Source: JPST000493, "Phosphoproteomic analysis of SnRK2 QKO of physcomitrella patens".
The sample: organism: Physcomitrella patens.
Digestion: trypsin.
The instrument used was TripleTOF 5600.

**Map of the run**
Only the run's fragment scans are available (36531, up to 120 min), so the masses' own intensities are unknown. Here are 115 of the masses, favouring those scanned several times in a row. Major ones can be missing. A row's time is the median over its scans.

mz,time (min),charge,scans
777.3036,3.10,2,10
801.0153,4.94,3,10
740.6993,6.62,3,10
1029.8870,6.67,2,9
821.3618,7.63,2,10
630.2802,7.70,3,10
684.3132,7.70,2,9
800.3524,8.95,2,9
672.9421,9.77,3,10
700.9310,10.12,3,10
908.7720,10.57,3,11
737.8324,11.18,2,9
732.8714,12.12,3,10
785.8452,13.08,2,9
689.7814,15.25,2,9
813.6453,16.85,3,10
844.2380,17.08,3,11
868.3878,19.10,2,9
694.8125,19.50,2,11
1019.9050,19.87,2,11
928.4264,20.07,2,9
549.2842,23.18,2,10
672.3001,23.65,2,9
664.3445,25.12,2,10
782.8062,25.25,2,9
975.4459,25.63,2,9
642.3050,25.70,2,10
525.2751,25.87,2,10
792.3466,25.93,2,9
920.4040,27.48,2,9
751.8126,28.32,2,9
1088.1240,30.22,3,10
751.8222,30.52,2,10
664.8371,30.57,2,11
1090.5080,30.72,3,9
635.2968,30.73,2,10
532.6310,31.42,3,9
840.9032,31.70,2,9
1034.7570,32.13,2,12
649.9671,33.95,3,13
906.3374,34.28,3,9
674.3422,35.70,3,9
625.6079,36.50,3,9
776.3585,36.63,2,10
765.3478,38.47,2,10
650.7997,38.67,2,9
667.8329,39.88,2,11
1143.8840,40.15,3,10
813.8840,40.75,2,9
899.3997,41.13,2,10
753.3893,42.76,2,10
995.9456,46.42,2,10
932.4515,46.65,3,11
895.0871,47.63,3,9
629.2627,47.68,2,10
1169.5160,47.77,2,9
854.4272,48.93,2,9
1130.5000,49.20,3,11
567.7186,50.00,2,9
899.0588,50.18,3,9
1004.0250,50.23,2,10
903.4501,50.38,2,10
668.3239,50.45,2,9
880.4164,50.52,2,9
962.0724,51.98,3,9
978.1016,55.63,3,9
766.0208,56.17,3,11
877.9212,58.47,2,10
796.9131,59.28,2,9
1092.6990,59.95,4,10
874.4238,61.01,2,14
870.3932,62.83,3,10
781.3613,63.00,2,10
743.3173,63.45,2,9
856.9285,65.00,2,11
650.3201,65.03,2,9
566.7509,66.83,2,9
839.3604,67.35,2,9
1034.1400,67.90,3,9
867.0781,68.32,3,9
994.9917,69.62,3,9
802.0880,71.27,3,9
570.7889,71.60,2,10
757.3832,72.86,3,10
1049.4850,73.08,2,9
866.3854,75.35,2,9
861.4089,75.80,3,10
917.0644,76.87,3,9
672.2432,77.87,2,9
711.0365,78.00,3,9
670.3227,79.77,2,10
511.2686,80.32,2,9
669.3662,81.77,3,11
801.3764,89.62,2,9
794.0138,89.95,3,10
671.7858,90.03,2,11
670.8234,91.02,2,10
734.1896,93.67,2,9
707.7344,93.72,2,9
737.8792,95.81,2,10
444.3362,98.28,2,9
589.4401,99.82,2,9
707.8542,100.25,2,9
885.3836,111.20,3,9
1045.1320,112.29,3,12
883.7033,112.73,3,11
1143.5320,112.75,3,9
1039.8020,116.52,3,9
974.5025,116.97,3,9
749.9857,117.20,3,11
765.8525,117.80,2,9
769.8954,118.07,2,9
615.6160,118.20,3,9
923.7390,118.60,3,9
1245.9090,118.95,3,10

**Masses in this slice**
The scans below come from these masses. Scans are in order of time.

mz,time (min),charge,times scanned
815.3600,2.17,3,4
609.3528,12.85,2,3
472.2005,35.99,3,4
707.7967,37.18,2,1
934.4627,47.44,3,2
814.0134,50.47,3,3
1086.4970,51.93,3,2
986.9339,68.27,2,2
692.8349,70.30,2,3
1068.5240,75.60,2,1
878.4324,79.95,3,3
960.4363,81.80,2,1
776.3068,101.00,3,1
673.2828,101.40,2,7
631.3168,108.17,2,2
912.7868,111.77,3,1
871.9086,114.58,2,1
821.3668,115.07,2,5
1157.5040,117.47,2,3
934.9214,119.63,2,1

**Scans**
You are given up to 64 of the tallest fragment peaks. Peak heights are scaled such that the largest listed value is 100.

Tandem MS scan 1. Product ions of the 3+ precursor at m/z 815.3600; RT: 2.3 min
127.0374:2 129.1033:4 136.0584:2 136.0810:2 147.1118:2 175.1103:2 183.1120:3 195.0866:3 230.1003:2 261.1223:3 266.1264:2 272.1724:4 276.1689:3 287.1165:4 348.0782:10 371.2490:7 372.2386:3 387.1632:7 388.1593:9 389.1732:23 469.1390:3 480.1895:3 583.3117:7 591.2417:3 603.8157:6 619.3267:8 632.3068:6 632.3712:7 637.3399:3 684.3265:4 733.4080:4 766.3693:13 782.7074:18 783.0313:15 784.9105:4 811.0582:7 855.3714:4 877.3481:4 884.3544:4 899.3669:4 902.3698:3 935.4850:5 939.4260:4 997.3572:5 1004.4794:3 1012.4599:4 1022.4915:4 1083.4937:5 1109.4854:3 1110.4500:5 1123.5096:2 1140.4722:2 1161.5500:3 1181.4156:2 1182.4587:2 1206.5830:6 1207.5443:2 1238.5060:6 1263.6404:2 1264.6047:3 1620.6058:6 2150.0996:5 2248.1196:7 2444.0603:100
Interpreted peaks:
  147.1118 y(1)+ +K
  632.3712 y(6)+
  733.4080 y(7)+ +T
  935.4850 y(9)+ +DS
  1022.4915 y(10)+ +S
  1206.5830 y(12)+ +PS
  632.3068 y(13)++ +G
  997.3572 b(9)+
  1110.4500 b(10)+ +I
  591.2417 b(11)++ +A
  1238.5060 b(12)+ +G
  129.1033 y(1)-H2O+
  1004.4794 y(10)-H2O+
  1109.4854 y(23)-H3PO4++
  899.3669 b(9)-H3PO4+
  1012.4599 b(10)-H3PO4+
  1083.4937 b(11)-H3PO4+
  1140.4722 b(23)-H2O++
  782.7074 precursor-H3PO4+++
Possible peptides:
1. KDDGIS[Phospho]GDEIAGPSSDSTPTTSVK (strong)

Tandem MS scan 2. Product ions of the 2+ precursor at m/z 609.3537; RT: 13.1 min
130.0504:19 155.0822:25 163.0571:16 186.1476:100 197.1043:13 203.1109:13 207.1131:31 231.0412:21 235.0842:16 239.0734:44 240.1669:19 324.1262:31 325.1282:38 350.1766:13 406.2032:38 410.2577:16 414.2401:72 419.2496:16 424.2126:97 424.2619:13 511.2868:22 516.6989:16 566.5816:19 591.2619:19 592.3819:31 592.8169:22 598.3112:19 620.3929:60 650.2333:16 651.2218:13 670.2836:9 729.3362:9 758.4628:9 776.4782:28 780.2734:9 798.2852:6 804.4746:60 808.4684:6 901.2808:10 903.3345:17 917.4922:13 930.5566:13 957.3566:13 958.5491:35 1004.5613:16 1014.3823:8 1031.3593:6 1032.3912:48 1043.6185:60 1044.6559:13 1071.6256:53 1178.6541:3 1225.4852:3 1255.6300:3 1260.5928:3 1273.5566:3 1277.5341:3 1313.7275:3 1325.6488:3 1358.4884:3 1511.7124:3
Interpreted peaks:
  414.2401 y(4)+
  598.3112 y(6)+ +PS
  808.4684 y(8)+ +PI
  1004.5613 y(10)+ +PV
  410.2577 b(4)+
  620.3929 b(6)+ +PI
  804.4746 b(8)+ +PS
  958.5491 b(10)+ +PG
  1071.6256 b(11)+ +I
  130.0504 y(1)-NH3+
  197.1043 b(2)-NH3+
  776.4782 a(8)+
  930.5566 a(10)+
Possible peptides:
1. GRPVPIPSPGIQ (very strong)

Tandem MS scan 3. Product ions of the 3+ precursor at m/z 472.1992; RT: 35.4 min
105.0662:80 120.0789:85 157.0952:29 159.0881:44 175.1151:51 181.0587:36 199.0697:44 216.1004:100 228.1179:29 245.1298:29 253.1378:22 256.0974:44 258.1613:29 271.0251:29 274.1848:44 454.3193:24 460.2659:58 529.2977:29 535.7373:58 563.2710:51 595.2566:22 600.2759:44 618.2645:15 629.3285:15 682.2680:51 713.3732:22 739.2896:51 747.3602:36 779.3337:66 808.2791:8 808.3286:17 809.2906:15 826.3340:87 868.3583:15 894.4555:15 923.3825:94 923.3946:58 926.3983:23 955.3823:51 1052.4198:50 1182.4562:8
Interpreted peaks:
  274.1848 y(2)+ +VR
  460.2659 y(3)+ +W
  868.3583 y(4)+ +C[Glutathione]
  955.3823 y(5)+ +S
  1052.4198 y(6)+ +P
  216.1004 b(2)+ +SQ
  1182.4562 y(7)-NH3+
  199.0697 b(2)-NH3+
  120.0789 imm. F
Possible peptides:
1. SQFPSC[Glutathione]WVR (strong)

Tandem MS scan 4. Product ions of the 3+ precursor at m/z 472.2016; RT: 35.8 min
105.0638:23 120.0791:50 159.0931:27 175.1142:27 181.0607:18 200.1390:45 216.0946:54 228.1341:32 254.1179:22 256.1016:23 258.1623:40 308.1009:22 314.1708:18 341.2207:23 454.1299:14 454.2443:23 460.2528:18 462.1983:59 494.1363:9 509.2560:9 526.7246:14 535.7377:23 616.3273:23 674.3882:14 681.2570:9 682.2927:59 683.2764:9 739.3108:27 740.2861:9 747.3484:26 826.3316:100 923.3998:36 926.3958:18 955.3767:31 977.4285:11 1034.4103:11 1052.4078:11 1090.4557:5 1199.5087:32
Interpreted peaks: nothing assigned
Possible peptides: no reliable match

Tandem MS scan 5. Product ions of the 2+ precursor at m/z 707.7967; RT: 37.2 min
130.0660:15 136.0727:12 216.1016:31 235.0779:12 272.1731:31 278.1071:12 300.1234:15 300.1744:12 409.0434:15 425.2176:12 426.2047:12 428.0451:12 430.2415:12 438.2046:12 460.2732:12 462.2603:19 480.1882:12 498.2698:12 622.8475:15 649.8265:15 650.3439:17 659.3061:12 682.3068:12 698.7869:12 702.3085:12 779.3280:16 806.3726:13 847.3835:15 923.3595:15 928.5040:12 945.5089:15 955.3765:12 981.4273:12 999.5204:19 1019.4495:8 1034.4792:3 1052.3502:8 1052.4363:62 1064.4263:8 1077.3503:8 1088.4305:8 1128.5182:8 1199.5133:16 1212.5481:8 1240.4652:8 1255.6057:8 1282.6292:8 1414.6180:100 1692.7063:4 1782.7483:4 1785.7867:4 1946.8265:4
The same neutral mass as scan 3, in a different charge state, but 2 min later. The peaks in common include scan 3's b(2)+, y(3)+, y(5)+ and y(6)+.
Interpreted peaks:
  460.2732 y(3)+ +WVR
  955.3765 y(5)+ +SC[Glutathione]
  1052.4363 y(6)+ +P
  1199.5133 y(7)+ +F
  216.1016 b(2)+ +SQ
  1240.4652 b(8)+
  698.7869 precursor-H2O++
Possible peptides:
1. SQFPSC[Glutathione]WVR (strong)

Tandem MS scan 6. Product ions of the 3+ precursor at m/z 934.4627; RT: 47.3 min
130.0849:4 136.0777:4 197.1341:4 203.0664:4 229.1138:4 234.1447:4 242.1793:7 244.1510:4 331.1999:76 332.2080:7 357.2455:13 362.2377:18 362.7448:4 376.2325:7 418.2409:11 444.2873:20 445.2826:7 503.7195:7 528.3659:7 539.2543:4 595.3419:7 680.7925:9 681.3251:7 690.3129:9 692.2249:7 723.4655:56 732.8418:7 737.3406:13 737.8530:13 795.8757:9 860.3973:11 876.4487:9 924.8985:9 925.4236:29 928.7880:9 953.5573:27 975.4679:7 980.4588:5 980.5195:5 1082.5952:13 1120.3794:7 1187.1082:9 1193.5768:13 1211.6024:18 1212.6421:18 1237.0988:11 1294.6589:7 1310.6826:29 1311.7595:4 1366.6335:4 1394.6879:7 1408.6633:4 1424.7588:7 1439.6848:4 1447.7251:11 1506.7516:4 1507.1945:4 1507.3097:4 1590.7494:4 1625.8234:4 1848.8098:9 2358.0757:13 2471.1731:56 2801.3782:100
Interpreted peaks:
  234.1447 y(2)+ +SK
  331.1999 y(3)+ +P
  444.2873 y(4)+ +I
  953.5573 y(9)+
  1082.5952 y(10)+ +E
  1211.6024 y(11)+ +E
  1310.6826 y(12)+ +V
  1625.8234 y(15)+ +DSI
  503.7195 b(8)++
  1590.7494 b(14)+
  795.8757 b(14)++
  860.3973 b(15)++ +E
  1848.8098 b(16)+ +E
  2358.0757 b(21)+
  2471.1731 b(22)+ +I
  130.0849 y(1)-NH3+
  681.3251 b(6)-H3PO4+
  1193.5768 b(11)-H3PO4+
  680.7925 b(12)-H2O++
  737.3406 b(13)-H2O++
  1187.1082 b(22)-H3PO4++
  928.7880 precursor-NH3+++
  2801.3782 precursor+
  203.0664 int DS
Possible peptides:
1. RS[Phospho]PKDDQVVADSIVEEPQNGIIPSK (strong)

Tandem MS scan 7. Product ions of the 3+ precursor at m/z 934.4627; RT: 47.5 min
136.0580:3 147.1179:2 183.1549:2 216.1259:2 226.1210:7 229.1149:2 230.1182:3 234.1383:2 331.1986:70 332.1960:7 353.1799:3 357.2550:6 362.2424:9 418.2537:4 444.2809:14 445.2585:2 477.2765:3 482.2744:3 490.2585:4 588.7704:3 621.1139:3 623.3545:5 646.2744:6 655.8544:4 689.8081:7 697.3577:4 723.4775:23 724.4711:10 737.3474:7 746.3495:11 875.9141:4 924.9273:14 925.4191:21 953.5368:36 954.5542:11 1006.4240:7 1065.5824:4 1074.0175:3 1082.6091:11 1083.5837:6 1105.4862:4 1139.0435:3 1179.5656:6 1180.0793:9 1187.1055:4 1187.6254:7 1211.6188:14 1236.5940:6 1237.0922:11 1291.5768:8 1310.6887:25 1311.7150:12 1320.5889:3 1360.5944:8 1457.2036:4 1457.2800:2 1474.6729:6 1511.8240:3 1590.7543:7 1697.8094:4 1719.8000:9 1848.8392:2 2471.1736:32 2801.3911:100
Same precursor as scan 6 and at about the same time. The peaks in common include that scan's b(14)+, b(16)+, b(22)+, y(3)+, y(4)+, y(9)+, y(11)+ and y(12)+.
Interpreted peaks:
  331.1986 y(3)+ +PSK
  444.2809 y(4)+ +I
  953.5368 y(9)+
  477.2765 y(9)++
  1211.6188 y(11)+ +EE
  1310.6887 y(12)+ +V
  655.8544 y(12)++
  1006.4240 b(8)+
  1105.4862 b(9)+ +V
  588.7704 b(10)++ +A
  1291.5768 b(11)+ +D
  689.8081 b(12)++ +S
  746.3495 b(13)++ +I
  1590.7543 b(14)+ +V
  1719.8000 b(15)+ +E
  1848.8392 b(16)+ +E
  924.9273 b(16)++
  1179.5656 b(21)++
  2471.1736 b(22)+ +I
  646.2744 b(5)-H2O+
  1360.5944 b(12)-H2O+
  1474.6729 b(13)-NH3+
  697.3577 b(13)-H3PO4++
  737.3474 b(13)-H2O++
  1074.0175 b(20)-H3PO4++
  1187.1055 b(22)-H3PO4++
  2801.3911 precursor+
  226.1210 int PQ
  623.3545 int PQNGII
Possible peptides:
1. RS[Phospho]PKDDQVVADSIVEEPQNGIIPSK (very strong)

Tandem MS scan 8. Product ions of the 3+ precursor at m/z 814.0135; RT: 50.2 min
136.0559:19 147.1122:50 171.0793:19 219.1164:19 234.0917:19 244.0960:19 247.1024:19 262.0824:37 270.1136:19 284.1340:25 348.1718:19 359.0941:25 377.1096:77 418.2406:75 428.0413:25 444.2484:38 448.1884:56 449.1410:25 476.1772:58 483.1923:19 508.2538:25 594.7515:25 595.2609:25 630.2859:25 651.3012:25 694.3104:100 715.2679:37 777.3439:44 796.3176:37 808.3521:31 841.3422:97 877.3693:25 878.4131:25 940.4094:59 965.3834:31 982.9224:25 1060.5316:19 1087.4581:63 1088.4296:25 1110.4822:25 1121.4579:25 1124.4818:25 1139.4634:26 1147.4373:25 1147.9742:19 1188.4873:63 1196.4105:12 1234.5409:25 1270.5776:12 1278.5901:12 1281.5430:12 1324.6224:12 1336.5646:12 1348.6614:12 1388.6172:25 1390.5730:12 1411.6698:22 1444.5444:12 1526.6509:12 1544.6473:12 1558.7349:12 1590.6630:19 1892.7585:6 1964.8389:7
Interpreted peaks:
  147.1122 y(1)+ +K
  694.3104 y(6)+
  1087.4581 y(9)+ +MVM[Dioxidation]
  1188.4873 y(10)+ +T
  594.7515 y(10)++
  651.3012 y(11)++ +L
  1388.6172 y(12)+ +S
  1590.6630 y(14)+ +DS
  1964.8389 y(18)+
  982.9224 y(18)++
  262.0824 b(2)+ +C[Carbamidomethyl]T
  377.1096 b(3)+ +D
  476.1772 b(4)+ +V
  965.3834 b(9)+
  1139.4634 b(11)+ +SS
  1121.4579 b(11)-H2O+
  1234.5409 b(12)-H2O+
  234.0917 a(2)+
  808.3521 precursor-NH3+++
Possible peptides:
1. C[Carbamidomethyl]TDVSSTVDSSLTMVM[Dioxidation]GEDM[Oxidation]VK (weak)
2. C[Carbamidomethyl]TDVSSTVDSSLTM[Dioxidation]VMGEDM[Oxidation]VK (weak)

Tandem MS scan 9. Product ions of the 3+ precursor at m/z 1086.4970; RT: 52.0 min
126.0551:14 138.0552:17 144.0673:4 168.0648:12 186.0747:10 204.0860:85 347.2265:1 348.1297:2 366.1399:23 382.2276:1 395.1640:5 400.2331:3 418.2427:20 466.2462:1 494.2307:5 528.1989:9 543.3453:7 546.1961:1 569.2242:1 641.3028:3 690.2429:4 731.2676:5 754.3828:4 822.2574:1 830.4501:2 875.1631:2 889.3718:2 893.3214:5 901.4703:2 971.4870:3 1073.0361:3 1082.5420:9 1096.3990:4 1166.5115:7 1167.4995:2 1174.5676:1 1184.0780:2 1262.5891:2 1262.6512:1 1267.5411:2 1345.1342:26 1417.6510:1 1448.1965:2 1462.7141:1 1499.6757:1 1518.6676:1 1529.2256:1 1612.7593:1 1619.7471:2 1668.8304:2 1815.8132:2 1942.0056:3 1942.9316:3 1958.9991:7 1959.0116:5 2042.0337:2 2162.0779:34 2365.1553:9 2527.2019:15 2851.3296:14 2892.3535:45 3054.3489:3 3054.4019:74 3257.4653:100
Interpreted peaks:
  347.2265 y(3)+ +TVK
  543.3453 y(5)+ +PV
  830.4501 y(8)+ +GTE
  395.1640 b(4)+
  494.2307 b(5)+ +V
  641.3028 b(6)+ +F
  754.3828 b(7)+ +L
  1612.7593 b(15)+
  138.0552 HexNAc fragment oxonium
  168.0648 HexNAc-2H2O oxonium
  186.0747 HexNAc-H2O oxonium
  204.0860 HexNAc oxonium
  366.1399 HexHexNAc oxonium
  1345.1342 Y4++
  1958.9991 Y0+
  2162.0779 Y1+
  2365.1553 Y2+
  2527.2019 Y3+
  3257.4653 precursor+
Possible peptides:
1. DAAHVFLFNN[Glycan:HexNAc4Hex3]GTEPVTVK (strong)

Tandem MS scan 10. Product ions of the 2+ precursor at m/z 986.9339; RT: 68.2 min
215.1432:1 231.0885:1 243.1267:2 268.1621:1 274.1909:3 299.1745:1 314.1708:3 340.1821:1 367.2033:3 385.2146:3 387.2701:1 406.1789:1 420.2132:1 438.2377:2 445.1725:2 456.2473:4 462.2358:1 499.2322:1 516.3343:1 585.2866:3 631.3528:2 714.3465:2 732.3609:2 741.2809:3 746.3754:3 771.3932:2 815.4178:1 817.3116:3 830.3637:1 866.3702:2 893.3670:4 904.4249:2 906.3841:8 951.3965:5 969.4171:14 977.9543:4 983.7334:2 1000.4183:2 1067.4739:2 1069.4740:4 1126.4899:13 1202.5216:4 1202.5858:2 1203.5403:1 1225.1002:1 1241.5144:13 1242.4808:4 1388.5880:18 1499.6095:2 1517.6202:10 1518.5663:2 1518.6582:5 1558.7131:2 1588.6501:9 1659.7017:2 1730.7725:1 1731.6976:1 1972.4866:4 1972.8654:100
Interpreted peaks:
  274.1909 y(2)+ +VR
  387.2701 y(3)+ +L
  631.3528 y(5)+ +DE
  746.3754 y(6)+ +D
  906.3841 y(7)+ +C[Carbamidomethyl]
  1069.4740 y(8)+ +Y
  1126.4899 y(9)+ +G
  1241.5144 y(10)+ +D
  1388.5880 y(11)+ +F
  1517.6202 y(12)+ +E
  1588.6501 y(13)+ +A
  1659.7017 y(14)+ +A
  830.3637 y(14)++
  1730.7725 y(15)+ +A
  314.1708 b(3)+ +ELA
  385.2146 b(4)+ +A
  456.2473 b(5)+ +A
  585.2866 b(6)+ +E
  732.3609 b(7)+ +F
  904.4249 b(9)+ +DG
  1067.4739 b(10)+ +Y
  1499.6095 y(12)-H2O+
  367.2033 b(4)-H2O+
  438.2377 b(5)-H2O+
  714.3465 b(7)-H2O+
  215.1432 a(2)+
  1972.8654 precursor+
Possible peptides:
1. ELAAAEFDGYC[Carbamidomethyl]DDELVR (very strong)

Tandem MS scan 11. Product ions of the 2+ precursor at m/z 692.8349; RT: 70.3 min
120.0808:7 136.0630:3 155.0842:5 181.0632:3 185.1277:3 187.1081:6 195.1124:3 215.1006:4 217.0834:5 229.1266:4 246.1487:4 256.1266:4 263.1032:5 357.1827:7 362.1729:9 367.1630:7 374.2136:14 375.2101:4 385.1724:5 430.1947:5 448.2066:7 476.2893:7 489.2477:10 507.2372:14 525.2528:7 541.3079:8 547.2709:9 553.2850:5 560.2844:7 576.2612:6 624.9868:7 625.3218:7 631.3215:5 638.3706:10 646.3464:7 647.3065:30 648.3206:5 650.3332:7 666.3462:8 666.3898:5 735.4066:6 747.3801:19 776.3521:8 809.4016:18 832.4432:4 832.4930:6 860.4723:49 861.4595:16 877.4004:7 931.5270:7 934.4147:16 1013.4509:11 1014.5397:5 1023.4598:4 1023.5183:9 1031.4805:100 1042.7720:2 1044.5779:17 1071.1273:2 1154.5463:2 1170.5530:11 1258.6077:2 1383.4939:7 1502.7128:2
Interpreted peaks:
  448.2066 y(4)+
  547.2709 y(5)+ +V
  646.3464 y(6)+ +V
  809.4016 y(7)+ +Y
  1023.5183 y(9)+ +DV
  1170.5530 y(10)+ +F
  215.1006 b(2)+ +DV
  362.1729 b(3)+ +F
  576.2612 b(5)+ +DV
  430.1947 y(4)-H2O+
  187.1081 a(2)+
  120.0808 imm. F
Possible peptides:
1. DVFDVYVVGDEK (very strong)

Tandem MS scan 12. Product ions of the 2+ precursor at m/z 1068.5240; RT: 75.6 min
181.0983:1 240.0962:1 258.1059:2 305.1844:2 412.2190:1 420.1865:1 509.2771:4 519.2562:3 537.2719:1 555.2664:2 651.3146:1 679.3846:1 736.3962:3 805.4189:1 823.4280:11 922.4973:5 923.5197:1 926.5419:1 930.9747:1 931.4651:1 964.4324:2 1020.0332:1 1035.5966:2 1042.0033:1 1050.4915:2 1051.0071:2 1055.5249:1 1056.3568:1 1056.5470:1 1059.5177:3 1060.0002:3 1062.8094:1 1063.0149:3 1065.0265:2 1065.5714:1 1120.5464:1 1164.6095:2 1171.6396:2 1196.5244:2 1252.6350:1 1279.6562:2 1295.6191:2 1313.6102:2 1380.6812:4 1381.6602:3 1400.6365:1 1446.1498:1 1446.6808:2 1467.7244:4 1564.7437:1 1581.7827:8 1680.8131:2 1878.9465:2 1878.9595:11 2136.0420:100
Interpreted peaks:
  305.1844 y(3)+ +ASK
  509.2771 y(5)+ +GF
  679.3846 y(7)+ +GL
  736.3962 y(8)+ +G
  823.4280 y(9)+ +S
  922.4973 y(10)+ +V
  1035.5966 y(11)+ +L
  1164.6095 y(12)+ +E
  1279.6562 y(13)+ +D
  1380.6812 y(14)+ +T
  1467.7244 y(15)+ +S
  1581.7827 y(16)+ +N
  1680.8131 y(17)+ +V
  1878.9465 y(19)+ +PT
  258.1059 b(2)+ +EQ
  555.2664 b(5)+ +PTV
  1313.6102 b(12)+
  1400.6365 b(13)+ +S
  805.4189 y(9)-H2O+
  1564.7437 y(16)-NH3+
  930.9747 y(19)-H2O++
  931.4651 y(19)-NH3++
  240.0962 b(2)-H2O+
  537.2719 b(5)-H2O+
  651.3146 b(6)-H2O+
  1196.5244 b(11)-H2O+
  1295.6191 b(12)-H2O+
  1059.5177 precursor-H2O++
  1060.0002 precursor-NH3++
  2136.0420 precursor+
  412.2190 int PTVN
Possible peptides:
1. EQPTVNSTDELVSGGLGFASK (very strong)

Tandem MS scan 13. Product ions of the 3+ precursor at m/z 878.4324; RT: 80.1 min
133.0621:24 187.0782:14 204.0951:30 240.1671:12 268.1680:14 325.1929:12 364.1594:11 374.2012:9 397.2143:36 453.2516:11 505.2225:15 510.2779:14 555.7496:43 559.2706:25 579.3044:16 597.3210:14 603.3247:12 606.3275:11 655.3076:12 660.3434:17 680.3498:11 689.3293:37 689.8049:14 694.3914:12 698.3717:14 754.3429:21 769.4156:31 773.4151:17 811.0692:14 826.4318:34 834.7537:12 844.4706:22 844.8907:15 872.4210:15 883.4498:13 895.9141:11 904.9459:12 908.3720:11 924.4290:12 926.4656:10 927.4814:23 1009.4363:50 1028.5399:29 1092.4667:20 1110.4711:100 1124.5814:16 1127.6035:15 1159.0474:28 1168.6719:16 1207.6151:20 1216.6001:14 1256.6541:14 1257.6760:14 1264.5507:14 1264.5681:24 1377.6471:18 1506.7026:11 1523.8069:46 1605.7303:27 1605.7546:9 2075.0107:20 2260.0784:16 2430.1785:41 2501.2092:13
Interpreted peaks:
  133.0621 y(1)+ +N
  204.0951 y(2)+ +A
  374.2012 y(4)+ +GI
  769.4156 y(8)+
  826.4318 y(9)+ +G
  927.4814 y(10)+ +T
  1028.5399 y(11)+ +T
  1127.6035 y(12)+ +V
  1256.6541 y(13)+ +E
  1523.8069 y(16)+ +PGI
  1009.4363 b(9)+
  505.2225 b(9)++
  1110.4711 b(10)+ +T
  555.7496 b(10)++
  1264.5507 b(12)+ +PG
  1377.6471 b(13)+ +I
  689.3293 b(13)++
  1506.7026 b(14)+ +E
  1605.7546 b(15)+ +V
  2075.0107 b(20)+
  2260.0784 b(22)+ +GQ
  1159.0474 b(23)++ +G
  2430.1785 b(24)+ +I
  2501.2092 b(25)+ +A
  1092.4667 b(10)-H2O+
  844.8907 b(16)-H2O++
  895.9141 b(17)-NH3++
  924.4290 b(18)-NH3++
  872.4210 precursor-H2O+++
  364.1594 int HPE
  597.3210 int PGIEVT
Possible peptides:
1. TPGHPENFETPGIEVTTGPLGQGIAN (very strong)

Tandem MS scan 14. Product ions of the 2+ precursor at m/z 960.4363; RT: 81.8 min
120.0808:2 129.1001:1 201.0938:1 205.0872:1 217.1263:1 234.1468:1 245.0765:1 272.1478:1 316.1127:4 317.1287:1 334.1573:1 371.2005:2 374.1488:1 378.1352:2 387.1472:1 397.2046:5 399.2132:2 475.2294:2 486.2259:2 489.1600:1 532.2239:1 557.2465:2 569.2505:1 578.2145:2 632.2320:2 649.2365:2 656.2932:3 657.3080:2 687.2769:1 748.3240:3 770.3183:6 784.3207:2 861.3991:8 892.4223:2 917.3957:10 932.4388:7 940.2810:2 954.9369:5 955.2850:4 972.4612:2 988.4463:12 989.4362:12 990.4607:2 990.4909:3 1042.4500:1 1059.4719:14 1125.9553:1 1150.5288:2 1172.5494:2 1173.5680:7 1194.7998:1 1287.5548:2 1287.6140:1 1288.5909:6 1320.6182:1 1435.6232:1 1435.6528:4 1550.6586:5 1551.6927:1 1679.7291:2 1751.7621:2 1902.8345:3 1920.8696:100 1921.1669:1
Interpreted peaks:
  234.1468 y(2)+ +SK
  397.2046 y(3)+ +Y
  569.2505 y(5)+ +GD
  656.2932 y(6)+ +S
  770.3183 y(7)+ +N
  917.3957 y(8)+ +F
  988.4463 y(9)+ +A
  1059.4719 y(10)+ +A
  1172.5494 y(11)+ +L
  486.2259 b(5)+
  748.3240 b(7)+ +FD
  861.3991 b(8)+ +L
  932.4388 b(9)+ +A
  1150.5288 b(11)+ +AF
  1042.4500 y(10)-NH3+
  316.1127 int AED
  120.0808 imm. F
Possible peptides:
1. VAAEDFDLAAFNSGDYSK (very strong)

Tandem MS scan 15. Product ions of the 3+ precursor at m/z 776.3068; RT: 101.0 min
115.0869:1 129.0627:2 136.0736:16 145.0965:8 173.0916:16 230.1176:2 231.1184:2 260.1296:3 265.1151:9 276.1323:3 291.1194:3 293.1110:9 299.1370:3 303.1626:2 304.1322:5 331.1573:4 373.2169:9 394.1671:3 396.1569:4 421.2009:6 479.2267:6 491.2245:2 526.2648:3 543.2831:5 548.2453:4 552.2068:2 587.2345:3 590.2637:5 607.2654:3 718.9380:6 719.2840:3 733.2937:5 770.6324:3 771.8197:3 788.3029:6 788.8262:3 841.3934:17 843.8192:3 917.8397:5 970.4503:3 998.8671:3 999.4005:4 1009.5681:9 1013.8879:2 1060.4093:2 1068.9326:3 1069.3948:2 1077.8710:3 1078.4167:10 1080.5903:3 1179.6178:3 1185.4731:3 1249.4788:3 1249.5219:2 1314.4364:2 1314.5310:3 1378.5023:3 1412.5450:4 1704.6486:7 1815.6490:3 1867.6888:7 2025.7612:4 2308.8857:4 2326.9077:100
Interpreted peaks:
  479.2267 y(5)+
  841.3934 y(8)+ +PHQ
  421.2009 y(8)++
  970.4503 y(9)+ +E
  1378.5023 y(10)+ +C[Glutathione]
  1704.6486 y(12)+ +YY
  998.8671 y(14)++ +YE
  718.9380 y(16)+++ +GT
  173.0916 b(2)+ +TA
  230.1176 b(3)+ +G
  331.1573 b(4)+ +T
  543.2831 y(6)-CH4SO+
  590.2637 y(6)-NH3+
  843.8192 y(12)-H2O++
  1815.6490 y(13)-H2O+
  1069.3948 y(16)-NH3++
  145.0965 a(2)+
  303.1626 a(4)+
  770.6324 precursor-NH3+++
  2326.9077 precursor+
  136.0736 imm. Y
Possible peptides:
1. TAGTYEYYC[Glutathione]EPHQGAGM[Oxidation]K (weak)

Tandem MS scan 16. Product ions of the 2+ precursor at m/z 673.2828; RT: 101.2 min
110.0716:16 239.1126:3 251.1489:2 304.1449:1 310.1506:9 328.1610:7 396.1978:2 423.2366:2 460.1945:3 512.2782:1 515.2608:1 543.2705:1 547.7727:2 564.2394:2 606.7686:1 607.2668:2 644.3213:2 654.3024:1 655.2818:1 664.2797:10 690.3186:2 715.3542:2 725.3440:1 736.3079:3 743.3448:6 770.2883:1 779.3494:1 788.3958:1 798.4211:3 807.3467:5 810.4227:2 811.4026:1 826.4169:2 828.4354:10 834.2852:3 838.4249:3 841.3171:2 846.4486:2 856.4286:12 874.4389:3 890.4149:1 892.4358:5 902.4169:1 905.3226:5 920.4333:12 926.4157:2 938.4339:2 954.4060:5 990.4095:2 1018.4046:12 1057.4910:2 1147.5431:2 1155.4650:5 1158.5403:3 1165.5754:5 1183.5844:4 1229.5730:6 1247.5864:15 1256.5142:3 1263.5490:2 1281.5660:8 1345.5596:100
Interpreted peaks:
  328.1610 y(3)+ +HTA
  512.2782 y(5)+ +AL
  788.3958 y(7)+ +FE
  304.1449 b(2)+ +RM[Oxidation]
  834.2852 b(6)+
  905.3226 b(7)+ +A
  1018.4046 b(8)+ +L
  1155.4650 b(9)+ +H
  1256.5142 b(10)+ +T
  310.1506 y(3)-H2O+
  423.2366 y(4)-H2O+
  460.1945 b(4)-H3PO4+
  607.2668 b(5)-H3PO4+
  736.3079 b(6)-H3PO4+
  770.2883 b(6)-CH4SO+
  807.3467 b(7)-H3PO4+
  920.4333 b(8)-H3PO4+
  954.4060 b(8)-CH4SO+
  1057.4910 b(9)-H3PO4+
  1158.5403 b(10)-H3PO4+
  990.4095 a(8)+
  664.2797 precursor-H2O++
  1345.5596 precursor+
  110.0716 imm. H
Possible peptides:
1. RM[Oxidation]SS[Phospho]FEALHTA (weak)
2. RM[Oxidation]S[Phospho]SFEALHTA (weak)

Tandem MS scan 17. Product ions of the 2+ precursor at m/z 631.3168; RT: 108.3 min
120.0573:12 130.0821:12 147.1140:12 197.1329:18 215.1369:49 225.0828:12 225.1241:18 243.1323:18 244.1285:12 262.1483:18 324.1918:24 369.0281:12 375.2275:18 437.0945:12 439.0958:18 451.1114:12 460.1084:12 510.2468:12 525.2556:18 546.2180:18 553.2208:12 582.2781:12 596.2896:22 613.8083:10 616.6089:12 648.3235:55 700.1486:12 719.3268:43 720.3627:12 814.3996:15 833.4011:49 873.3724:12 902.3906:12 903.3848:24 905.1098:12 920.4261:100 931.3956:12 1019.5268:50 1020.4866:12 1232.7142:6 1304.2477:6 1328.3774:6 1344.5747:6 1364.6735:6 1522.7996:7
Interpreted peaks:
  147.1140 y(1)+ +K
  375.2275 y(3)+ +LD
  648.3235 y(6)+ +SDA
  833.4011 y(8)+ +NA
  920.4261 y(9)+ +S
  510.2468 y(10)++ +V
  243.1323 b(2)+ +EL
  244.1285 y(2)-H2O+
  225.1241 b(2)-H2O+
  324.1918 b(3)-H2O+
  215.1369 a(2)+
Possible peptides:
1. ELVSNASDALDK (very strong)

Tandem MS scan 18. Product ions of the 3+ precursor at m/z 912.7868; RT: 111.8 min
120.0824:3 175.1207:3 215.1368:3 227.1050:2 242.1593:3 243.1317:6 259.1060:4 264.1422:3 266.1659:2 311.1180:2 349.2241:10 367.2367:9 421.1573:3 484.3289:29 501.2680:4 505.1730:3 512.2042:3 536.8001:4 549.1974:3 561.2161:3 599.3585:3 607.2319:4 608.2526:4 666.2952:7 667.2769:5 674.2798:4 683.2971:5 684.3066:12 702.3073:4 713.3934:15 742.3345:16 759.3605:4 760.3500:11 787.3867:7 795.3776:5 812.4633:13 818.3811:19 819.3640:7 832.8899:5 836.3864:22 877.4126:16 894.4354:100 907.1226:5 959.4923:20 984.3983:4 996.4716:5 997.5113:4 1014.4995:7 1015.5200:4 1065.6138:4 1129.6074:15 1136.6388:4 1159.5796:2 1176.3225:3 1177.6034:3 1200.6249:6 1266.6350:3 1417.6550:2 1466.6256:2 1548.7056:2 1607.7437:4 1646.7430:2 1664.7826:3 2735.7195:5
Interpreted peaks:
  175.1207 y(1)+ +R
  484.3289 y(4)+ +PVL
  599.3585 y(5)+ +D
  713.3934 y(6)+ +N
  812.4633 y(7)+ +V
  959.4923 y(8)+ +M[Oxidation]
  536.8001 y(9)++ +L
  1129.6074 y(10)+ +G
  1200.6249 y(11)+ +A
  243.1317 b(2)+ +LE
  787.3867 b(8)+
  1014.4995 b(10)+ +QV
  1607.7437 b(15)+
  1664.7826 b(16)+ +G
  1065.6138 y(10)-CH4SO+
  1136.6388 y(11)-CH4SO+
  1159.5796 b(11)-H2O+
  1417.6550 b(13)-H2O+
  1646.7430 b(16)-H2O+
  215.1368 a(2)+
  907.1226 precursor-NH3+++
Possible peptides:
1. LEGDSATIQVYEETAGLM[Oxidation]VNDPVLR (very strong)

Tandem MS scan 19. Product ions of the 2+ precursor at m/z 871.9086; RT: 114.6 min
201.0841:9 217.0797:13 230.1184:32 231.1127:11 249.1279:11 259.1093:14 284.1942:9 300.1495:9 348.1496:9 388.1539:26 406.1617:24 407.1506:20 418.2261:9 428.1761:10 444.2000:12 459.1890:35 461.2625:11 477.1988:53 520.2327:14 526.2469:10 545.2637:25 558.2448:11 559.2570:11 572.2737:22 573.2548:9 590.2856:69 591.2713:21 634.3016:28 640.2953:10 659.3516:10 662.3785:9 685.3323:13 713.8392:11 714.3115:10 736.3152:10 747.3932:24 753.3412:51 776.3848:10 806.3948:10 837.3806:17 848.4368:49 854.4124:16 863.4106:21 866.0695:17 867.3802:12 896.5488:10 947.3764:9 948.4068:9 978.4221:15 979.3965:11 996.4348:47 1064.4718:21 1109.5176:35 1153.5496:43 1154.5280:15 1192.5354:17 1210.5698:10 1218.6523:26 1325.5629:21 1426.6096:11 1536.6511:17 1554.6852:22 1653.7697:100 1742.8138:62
Interpreted peaks:
  418.2261 y(4)+
  634.3016 y(6)+ +TD
  747.3932 y(7)+ +L
  1153.5496 y(10)+ +YNE
  406.1617 b(3)+ +EFE
  477.1988 b(4)+ +A
  590.2856 b(5)+ +I
  753.3412 b(6)+ +Y
  867.3802 b(7)+ +N
  996.4348 b(8)+ +E
  1109.5176 b(9)+ +L
  1210.5698 b(10)+ +T
  1426.6096 b(12)+ +DT
  1554.6852 b(13)+ +Q
  1653.7697 b(14)+ +V
  300.1495 y(3)-NH3+
  259.1093 b(2)-H2O+
  388.1539 b(3)-H2O+
  459.1890 b(4)-H2O+
  572.2737 b(5)-H2O+
  978.4221 b(8)-H2O+
  979.3965 b(8)-NH3+
  1192.5354 b(10)-H2O+
  249.1279 a(2)+
  863.4106 precursor-NH3++
  1742.8138 precursor+
Possible peptides:
1. EFEAIYNELTDTQVA (very strong)

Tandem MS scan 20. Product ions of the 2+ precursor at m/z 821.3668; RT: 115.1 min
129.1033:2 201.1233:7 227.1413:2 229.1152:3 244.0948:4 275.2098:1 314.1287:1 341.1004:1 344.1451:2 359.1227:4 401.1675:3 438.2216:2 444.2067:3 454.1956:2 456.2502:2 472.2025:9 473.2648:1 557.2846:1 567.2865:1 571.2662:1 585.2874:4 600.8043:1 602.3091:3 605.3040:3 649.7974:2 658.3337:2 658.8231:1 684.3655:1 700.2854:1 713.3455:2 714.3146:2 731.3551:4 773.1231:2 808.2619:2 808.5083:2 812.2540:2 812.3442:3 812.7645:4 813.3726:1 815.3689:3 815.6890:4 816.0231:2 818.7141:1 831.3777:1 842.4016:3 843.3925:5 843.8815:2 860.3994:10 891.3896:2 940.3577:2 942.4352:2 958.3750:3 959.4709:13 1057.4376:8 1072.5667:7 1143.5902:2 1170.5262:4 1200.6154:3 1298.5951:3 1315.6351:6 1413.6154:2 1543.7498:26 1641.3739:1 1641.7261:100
Interpreted peaks:
  275.2098 y(2)+ +KK
  700.2854 y(5)+ +ES[Phospho]E
  958.3750 y(7)+ +EE
  1057.4376 y(8)+ +V
  1170.5262 y(9)+ +I
  1298.5951 y(11)+ +GA
  649.7974 y(11)++
  1413.6154 y(12)+ +D
  229.1152 b(2)+ +DI
  344.1451 b(3)+ +D
  401.1675 b(4)+ +G
  472.2025 b(5)+ +A
  585.2874 b(6)+ +I
  684.3655 b(7)+ +V
  942.4352 b(9)+ +EE
  129.1033 y(1)-H2O+
  473.2648 y(4)-H3PO4+
  602.3091 y(5)-H3PO4+
  731.3551 y(6)-H3PO4+
  860.3994 y(7)-H3PO4+
  940.3577 y(7)-H2O+
  959.4709 y(8)-H3PO4+
  1072.5667 y(9)-H3PO4+
  1143.5902 y(10)-H3PO4+
  1200.6154 y(11)-H3PO4+
  600.8043 y(11)-H3PO4++
  1315.6351 y(12)-H3PO4+
  658.3337 y(12)-H3PO4++
  454.1956 b(5)-H2O+
  567.2865 b(6)-H2O+
  201.1233 a(2)+
  444.2067 a(5)+
  1641.7261 precursor+
  244.0948 int DGA
Possible peptides:
1. DIDGAIVEEES[Phospho]EKK (very strong)

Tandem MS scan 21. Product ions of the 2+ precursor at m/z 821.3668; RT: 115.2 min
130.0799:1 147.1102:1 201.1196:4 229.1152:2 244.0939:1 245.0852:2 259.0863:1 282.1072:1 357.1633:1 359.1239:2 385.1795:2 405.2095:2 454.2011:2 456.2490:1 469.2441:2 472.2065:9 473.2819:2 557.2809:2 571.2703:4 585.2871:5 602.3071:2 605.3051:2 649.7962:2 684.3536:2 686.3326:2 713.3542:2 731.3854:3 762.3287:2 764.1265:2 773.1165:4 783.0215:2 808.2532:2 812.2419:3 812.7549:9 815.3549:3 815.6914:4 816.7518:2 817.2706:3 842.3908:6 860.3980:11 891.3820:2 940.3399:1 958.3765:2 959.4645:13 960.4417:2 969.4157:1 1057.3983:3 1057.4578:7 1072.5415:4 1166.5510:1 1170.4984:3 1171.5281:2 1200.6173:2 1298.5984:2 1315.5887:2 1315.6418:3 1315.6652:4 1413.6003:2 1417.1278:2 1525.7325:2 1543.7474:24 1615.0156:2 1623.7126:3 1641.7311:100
The same precursor as scan 20 and at about the same time. Shared peaks include that scan's b(5)+, b(6)+, b(7)+, y(7)+, y(8)+, y(11)+, y(11)++ and y(12)+.
Interpreted peaks:
  147.1102 y(1)+ +K
  958.3765 y(7)+
  1057.4578 y(8)+ +V
  1298.5984 y(11)+ +GAI
  649.7962 y(11)++
  1413.6003 y(12)+ +D
  229.1152 b(2)+ +DI
  472.2065 b(5)+ +DGA
  585.2871 b(6)+ +I
  684.3536 b(7)+ +V
  602.3071 y(5)-H3PO4+
  860.3980 y(7)-H3PO4+
  959.4645 y(8)-H3PO4+
  1072.5415 y(9)-H3PO4+
  1200.6173 y(11)-H3PO4+
  1315.6418 y(12)-H3PO4+
  454.2011 b(5)-H2O+
  201.1196 a(2)+
  1641.7311 precursor+
  244.0939 int DGA
Possible peptides:
1. DIDGAIVEEES[Phospho]EKK (very strong)

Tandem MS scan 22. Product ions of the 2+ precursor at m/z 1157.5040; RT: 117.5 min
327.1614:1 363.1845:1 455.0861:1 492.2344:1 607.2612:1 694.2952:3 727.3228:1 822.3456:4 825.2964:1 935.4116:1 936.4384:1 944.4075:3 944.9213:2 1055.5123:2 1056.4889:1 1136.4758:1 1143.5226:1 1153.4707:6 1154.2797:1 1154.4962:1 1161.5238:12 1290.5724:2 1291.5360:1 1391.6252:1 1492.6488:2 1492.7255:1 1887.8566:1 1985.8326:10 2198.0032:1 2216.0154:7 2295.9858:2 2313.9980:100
Interpreted peaks:
  363.1845 y(3)+ +SEK
  492.2344 y(4)+ +E
  607.2612 y(5)+ +D
  694.2952 y(6)+ +S
  1161.5238 y(10)+
  1290.5724 y(11)+ +E
  1391.6252 y(12)+ +T
  1985.8326 y(17)+
  822.3456 b(7)+
  1153.4707 b(10)+ +TTE
  1492.6488 b(13)+ +PEI
  1143.5226 y(10)-H2O+
  1887.8566 y(17)-H3PO4+
  1055.5123 b(10)-H3PO4+
  1136.4758 b(10)-NH3+
  2313.9980 precursor+
Possible peptides:
1. SLQPTQS[Phospho]TTEPEIQSDESEK (weak)
2. SLQPT[Phospho]QSTTEPEIQSDESEK (very weak)
3. SLQPTQST[Phospho]TEPEIQSDESEK (very weak)

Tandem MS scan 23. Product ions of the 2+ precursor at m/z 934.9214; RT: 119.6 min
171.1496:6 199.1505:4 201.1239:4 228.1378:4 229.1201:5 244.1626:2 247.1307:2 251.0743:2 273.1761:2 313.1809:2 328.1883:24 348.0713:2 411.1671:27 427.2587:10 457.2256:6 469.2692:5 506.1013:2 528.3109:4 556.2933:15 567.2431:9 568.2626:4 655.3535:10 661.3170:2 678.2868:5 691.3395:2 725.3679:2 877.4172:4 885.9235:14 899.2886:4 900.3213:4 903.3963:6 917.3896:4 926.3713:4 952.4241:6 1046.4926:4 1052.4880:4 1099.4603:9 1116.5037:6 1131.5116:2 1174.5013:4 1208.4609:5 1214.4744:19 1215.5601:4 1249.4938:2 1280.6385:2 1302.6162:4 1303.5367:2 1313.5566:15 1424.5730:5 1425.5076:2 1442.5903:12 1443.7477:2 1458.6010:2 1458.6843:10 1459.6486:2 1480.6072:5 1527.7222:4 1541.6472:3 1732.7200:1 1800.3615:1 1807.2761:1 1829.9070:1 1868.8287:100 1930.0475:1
Interpreted peaks:
  244.1626 y(2)+ +PK
  411.1671 y(3)+ +S[Phospho]
  567.2431 y(5)+ +GV
  952.4241 y(8)+ +EQQ
  1099.4603 y(9)+ +M[Oxidation]
  1214.4744 y(10)+ +D
  1313.5566 y(11)+ +V
  1442.5903 y(12)+ +E
  1541.6472 y(13)+ +V
  328.1883 b(3)+ +VVE
  427.2587 b(4)+ +V
  556.2933 b(5)+ +E
  655.3535 b(6)+ +V
  1458.6843 b(13)+
  313.1809 y(3)-H3PO4+
  469.2692 y(5)-H3PO4+
  678.2868 y(6)-NH3+
  1116.5037 y(10)-H3PO4+
  1215.5601 y(11)-H3PO4+
  1424.5730 y(12)-H2O+
  1527.7222 b(14)-H3PO4+
  171.1496 a(2)+
  885.9235 precursor-H3PO4++
  201.1239 int VE-CO
  229.1201 int VE
Possible peptides:
1. VVEVEVDM[Oxidation]EQQGVS[Phospho]PK (very strong)

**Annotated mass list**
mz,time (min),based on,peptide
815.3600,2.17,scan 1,KDDGIS[Phospho]GDEIAGPSSDSTPTTSVK
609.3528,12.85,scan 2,GRPVPIPSPGIQ
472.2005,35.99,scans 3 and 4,SQFPSC[Glutathione]WVR
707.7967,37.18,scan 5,SQFPSC[Glutathione]WVR
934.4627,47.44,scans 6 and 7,RS[Phospho]PKDDQVVADSIVEEPQNGIIPSK
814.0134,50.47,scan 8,C[Carbamidomethyl]TDVSSTVDSSLTMVM[Dioxidation]GEDM[Oxidation]VK (site uncertain)
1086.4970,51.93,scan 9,DAAHVFLFNN[Glycan:HexNAc4Hex3]GTEPVTVK
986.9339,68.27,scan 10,ELAAAEFDGYC[Carbamidomethyl]DDELVR
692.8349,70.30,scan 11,DVFDVYVVGDEK
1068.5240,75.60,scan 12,EQPTVNSTDELVSGGLGFASK
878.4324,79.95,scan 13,TPGHPENFETPGIEVTTGPLGQGIAN
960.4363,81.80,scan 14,VAAEDFDLAAFNSGDYSK
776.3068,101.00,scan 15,TAGTYEYYC[Glutathione]EPHQGAGM[Oxidation]K (only a guess)
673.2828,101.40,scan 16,RM[Oxidation]SS[Phospho]FEALHTA (site uncertain)
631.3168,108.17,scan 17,ELVSNASDALDK
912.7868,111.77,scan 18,LEGDSATIQVYEETAGLM[Oxidation]VNDPVLR
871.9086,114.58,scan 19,EFEAIYNELTDTQVA
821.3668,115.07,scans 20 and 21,DIDGAIVEEES[Phospho]EKK
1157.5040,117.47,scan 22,SLQPTQS[Phospho]TTEPEIQSDESEK (site uncertain)
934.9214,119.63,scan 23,VVEVEVDM[Oxidation]EQQGVS[Phospho]PK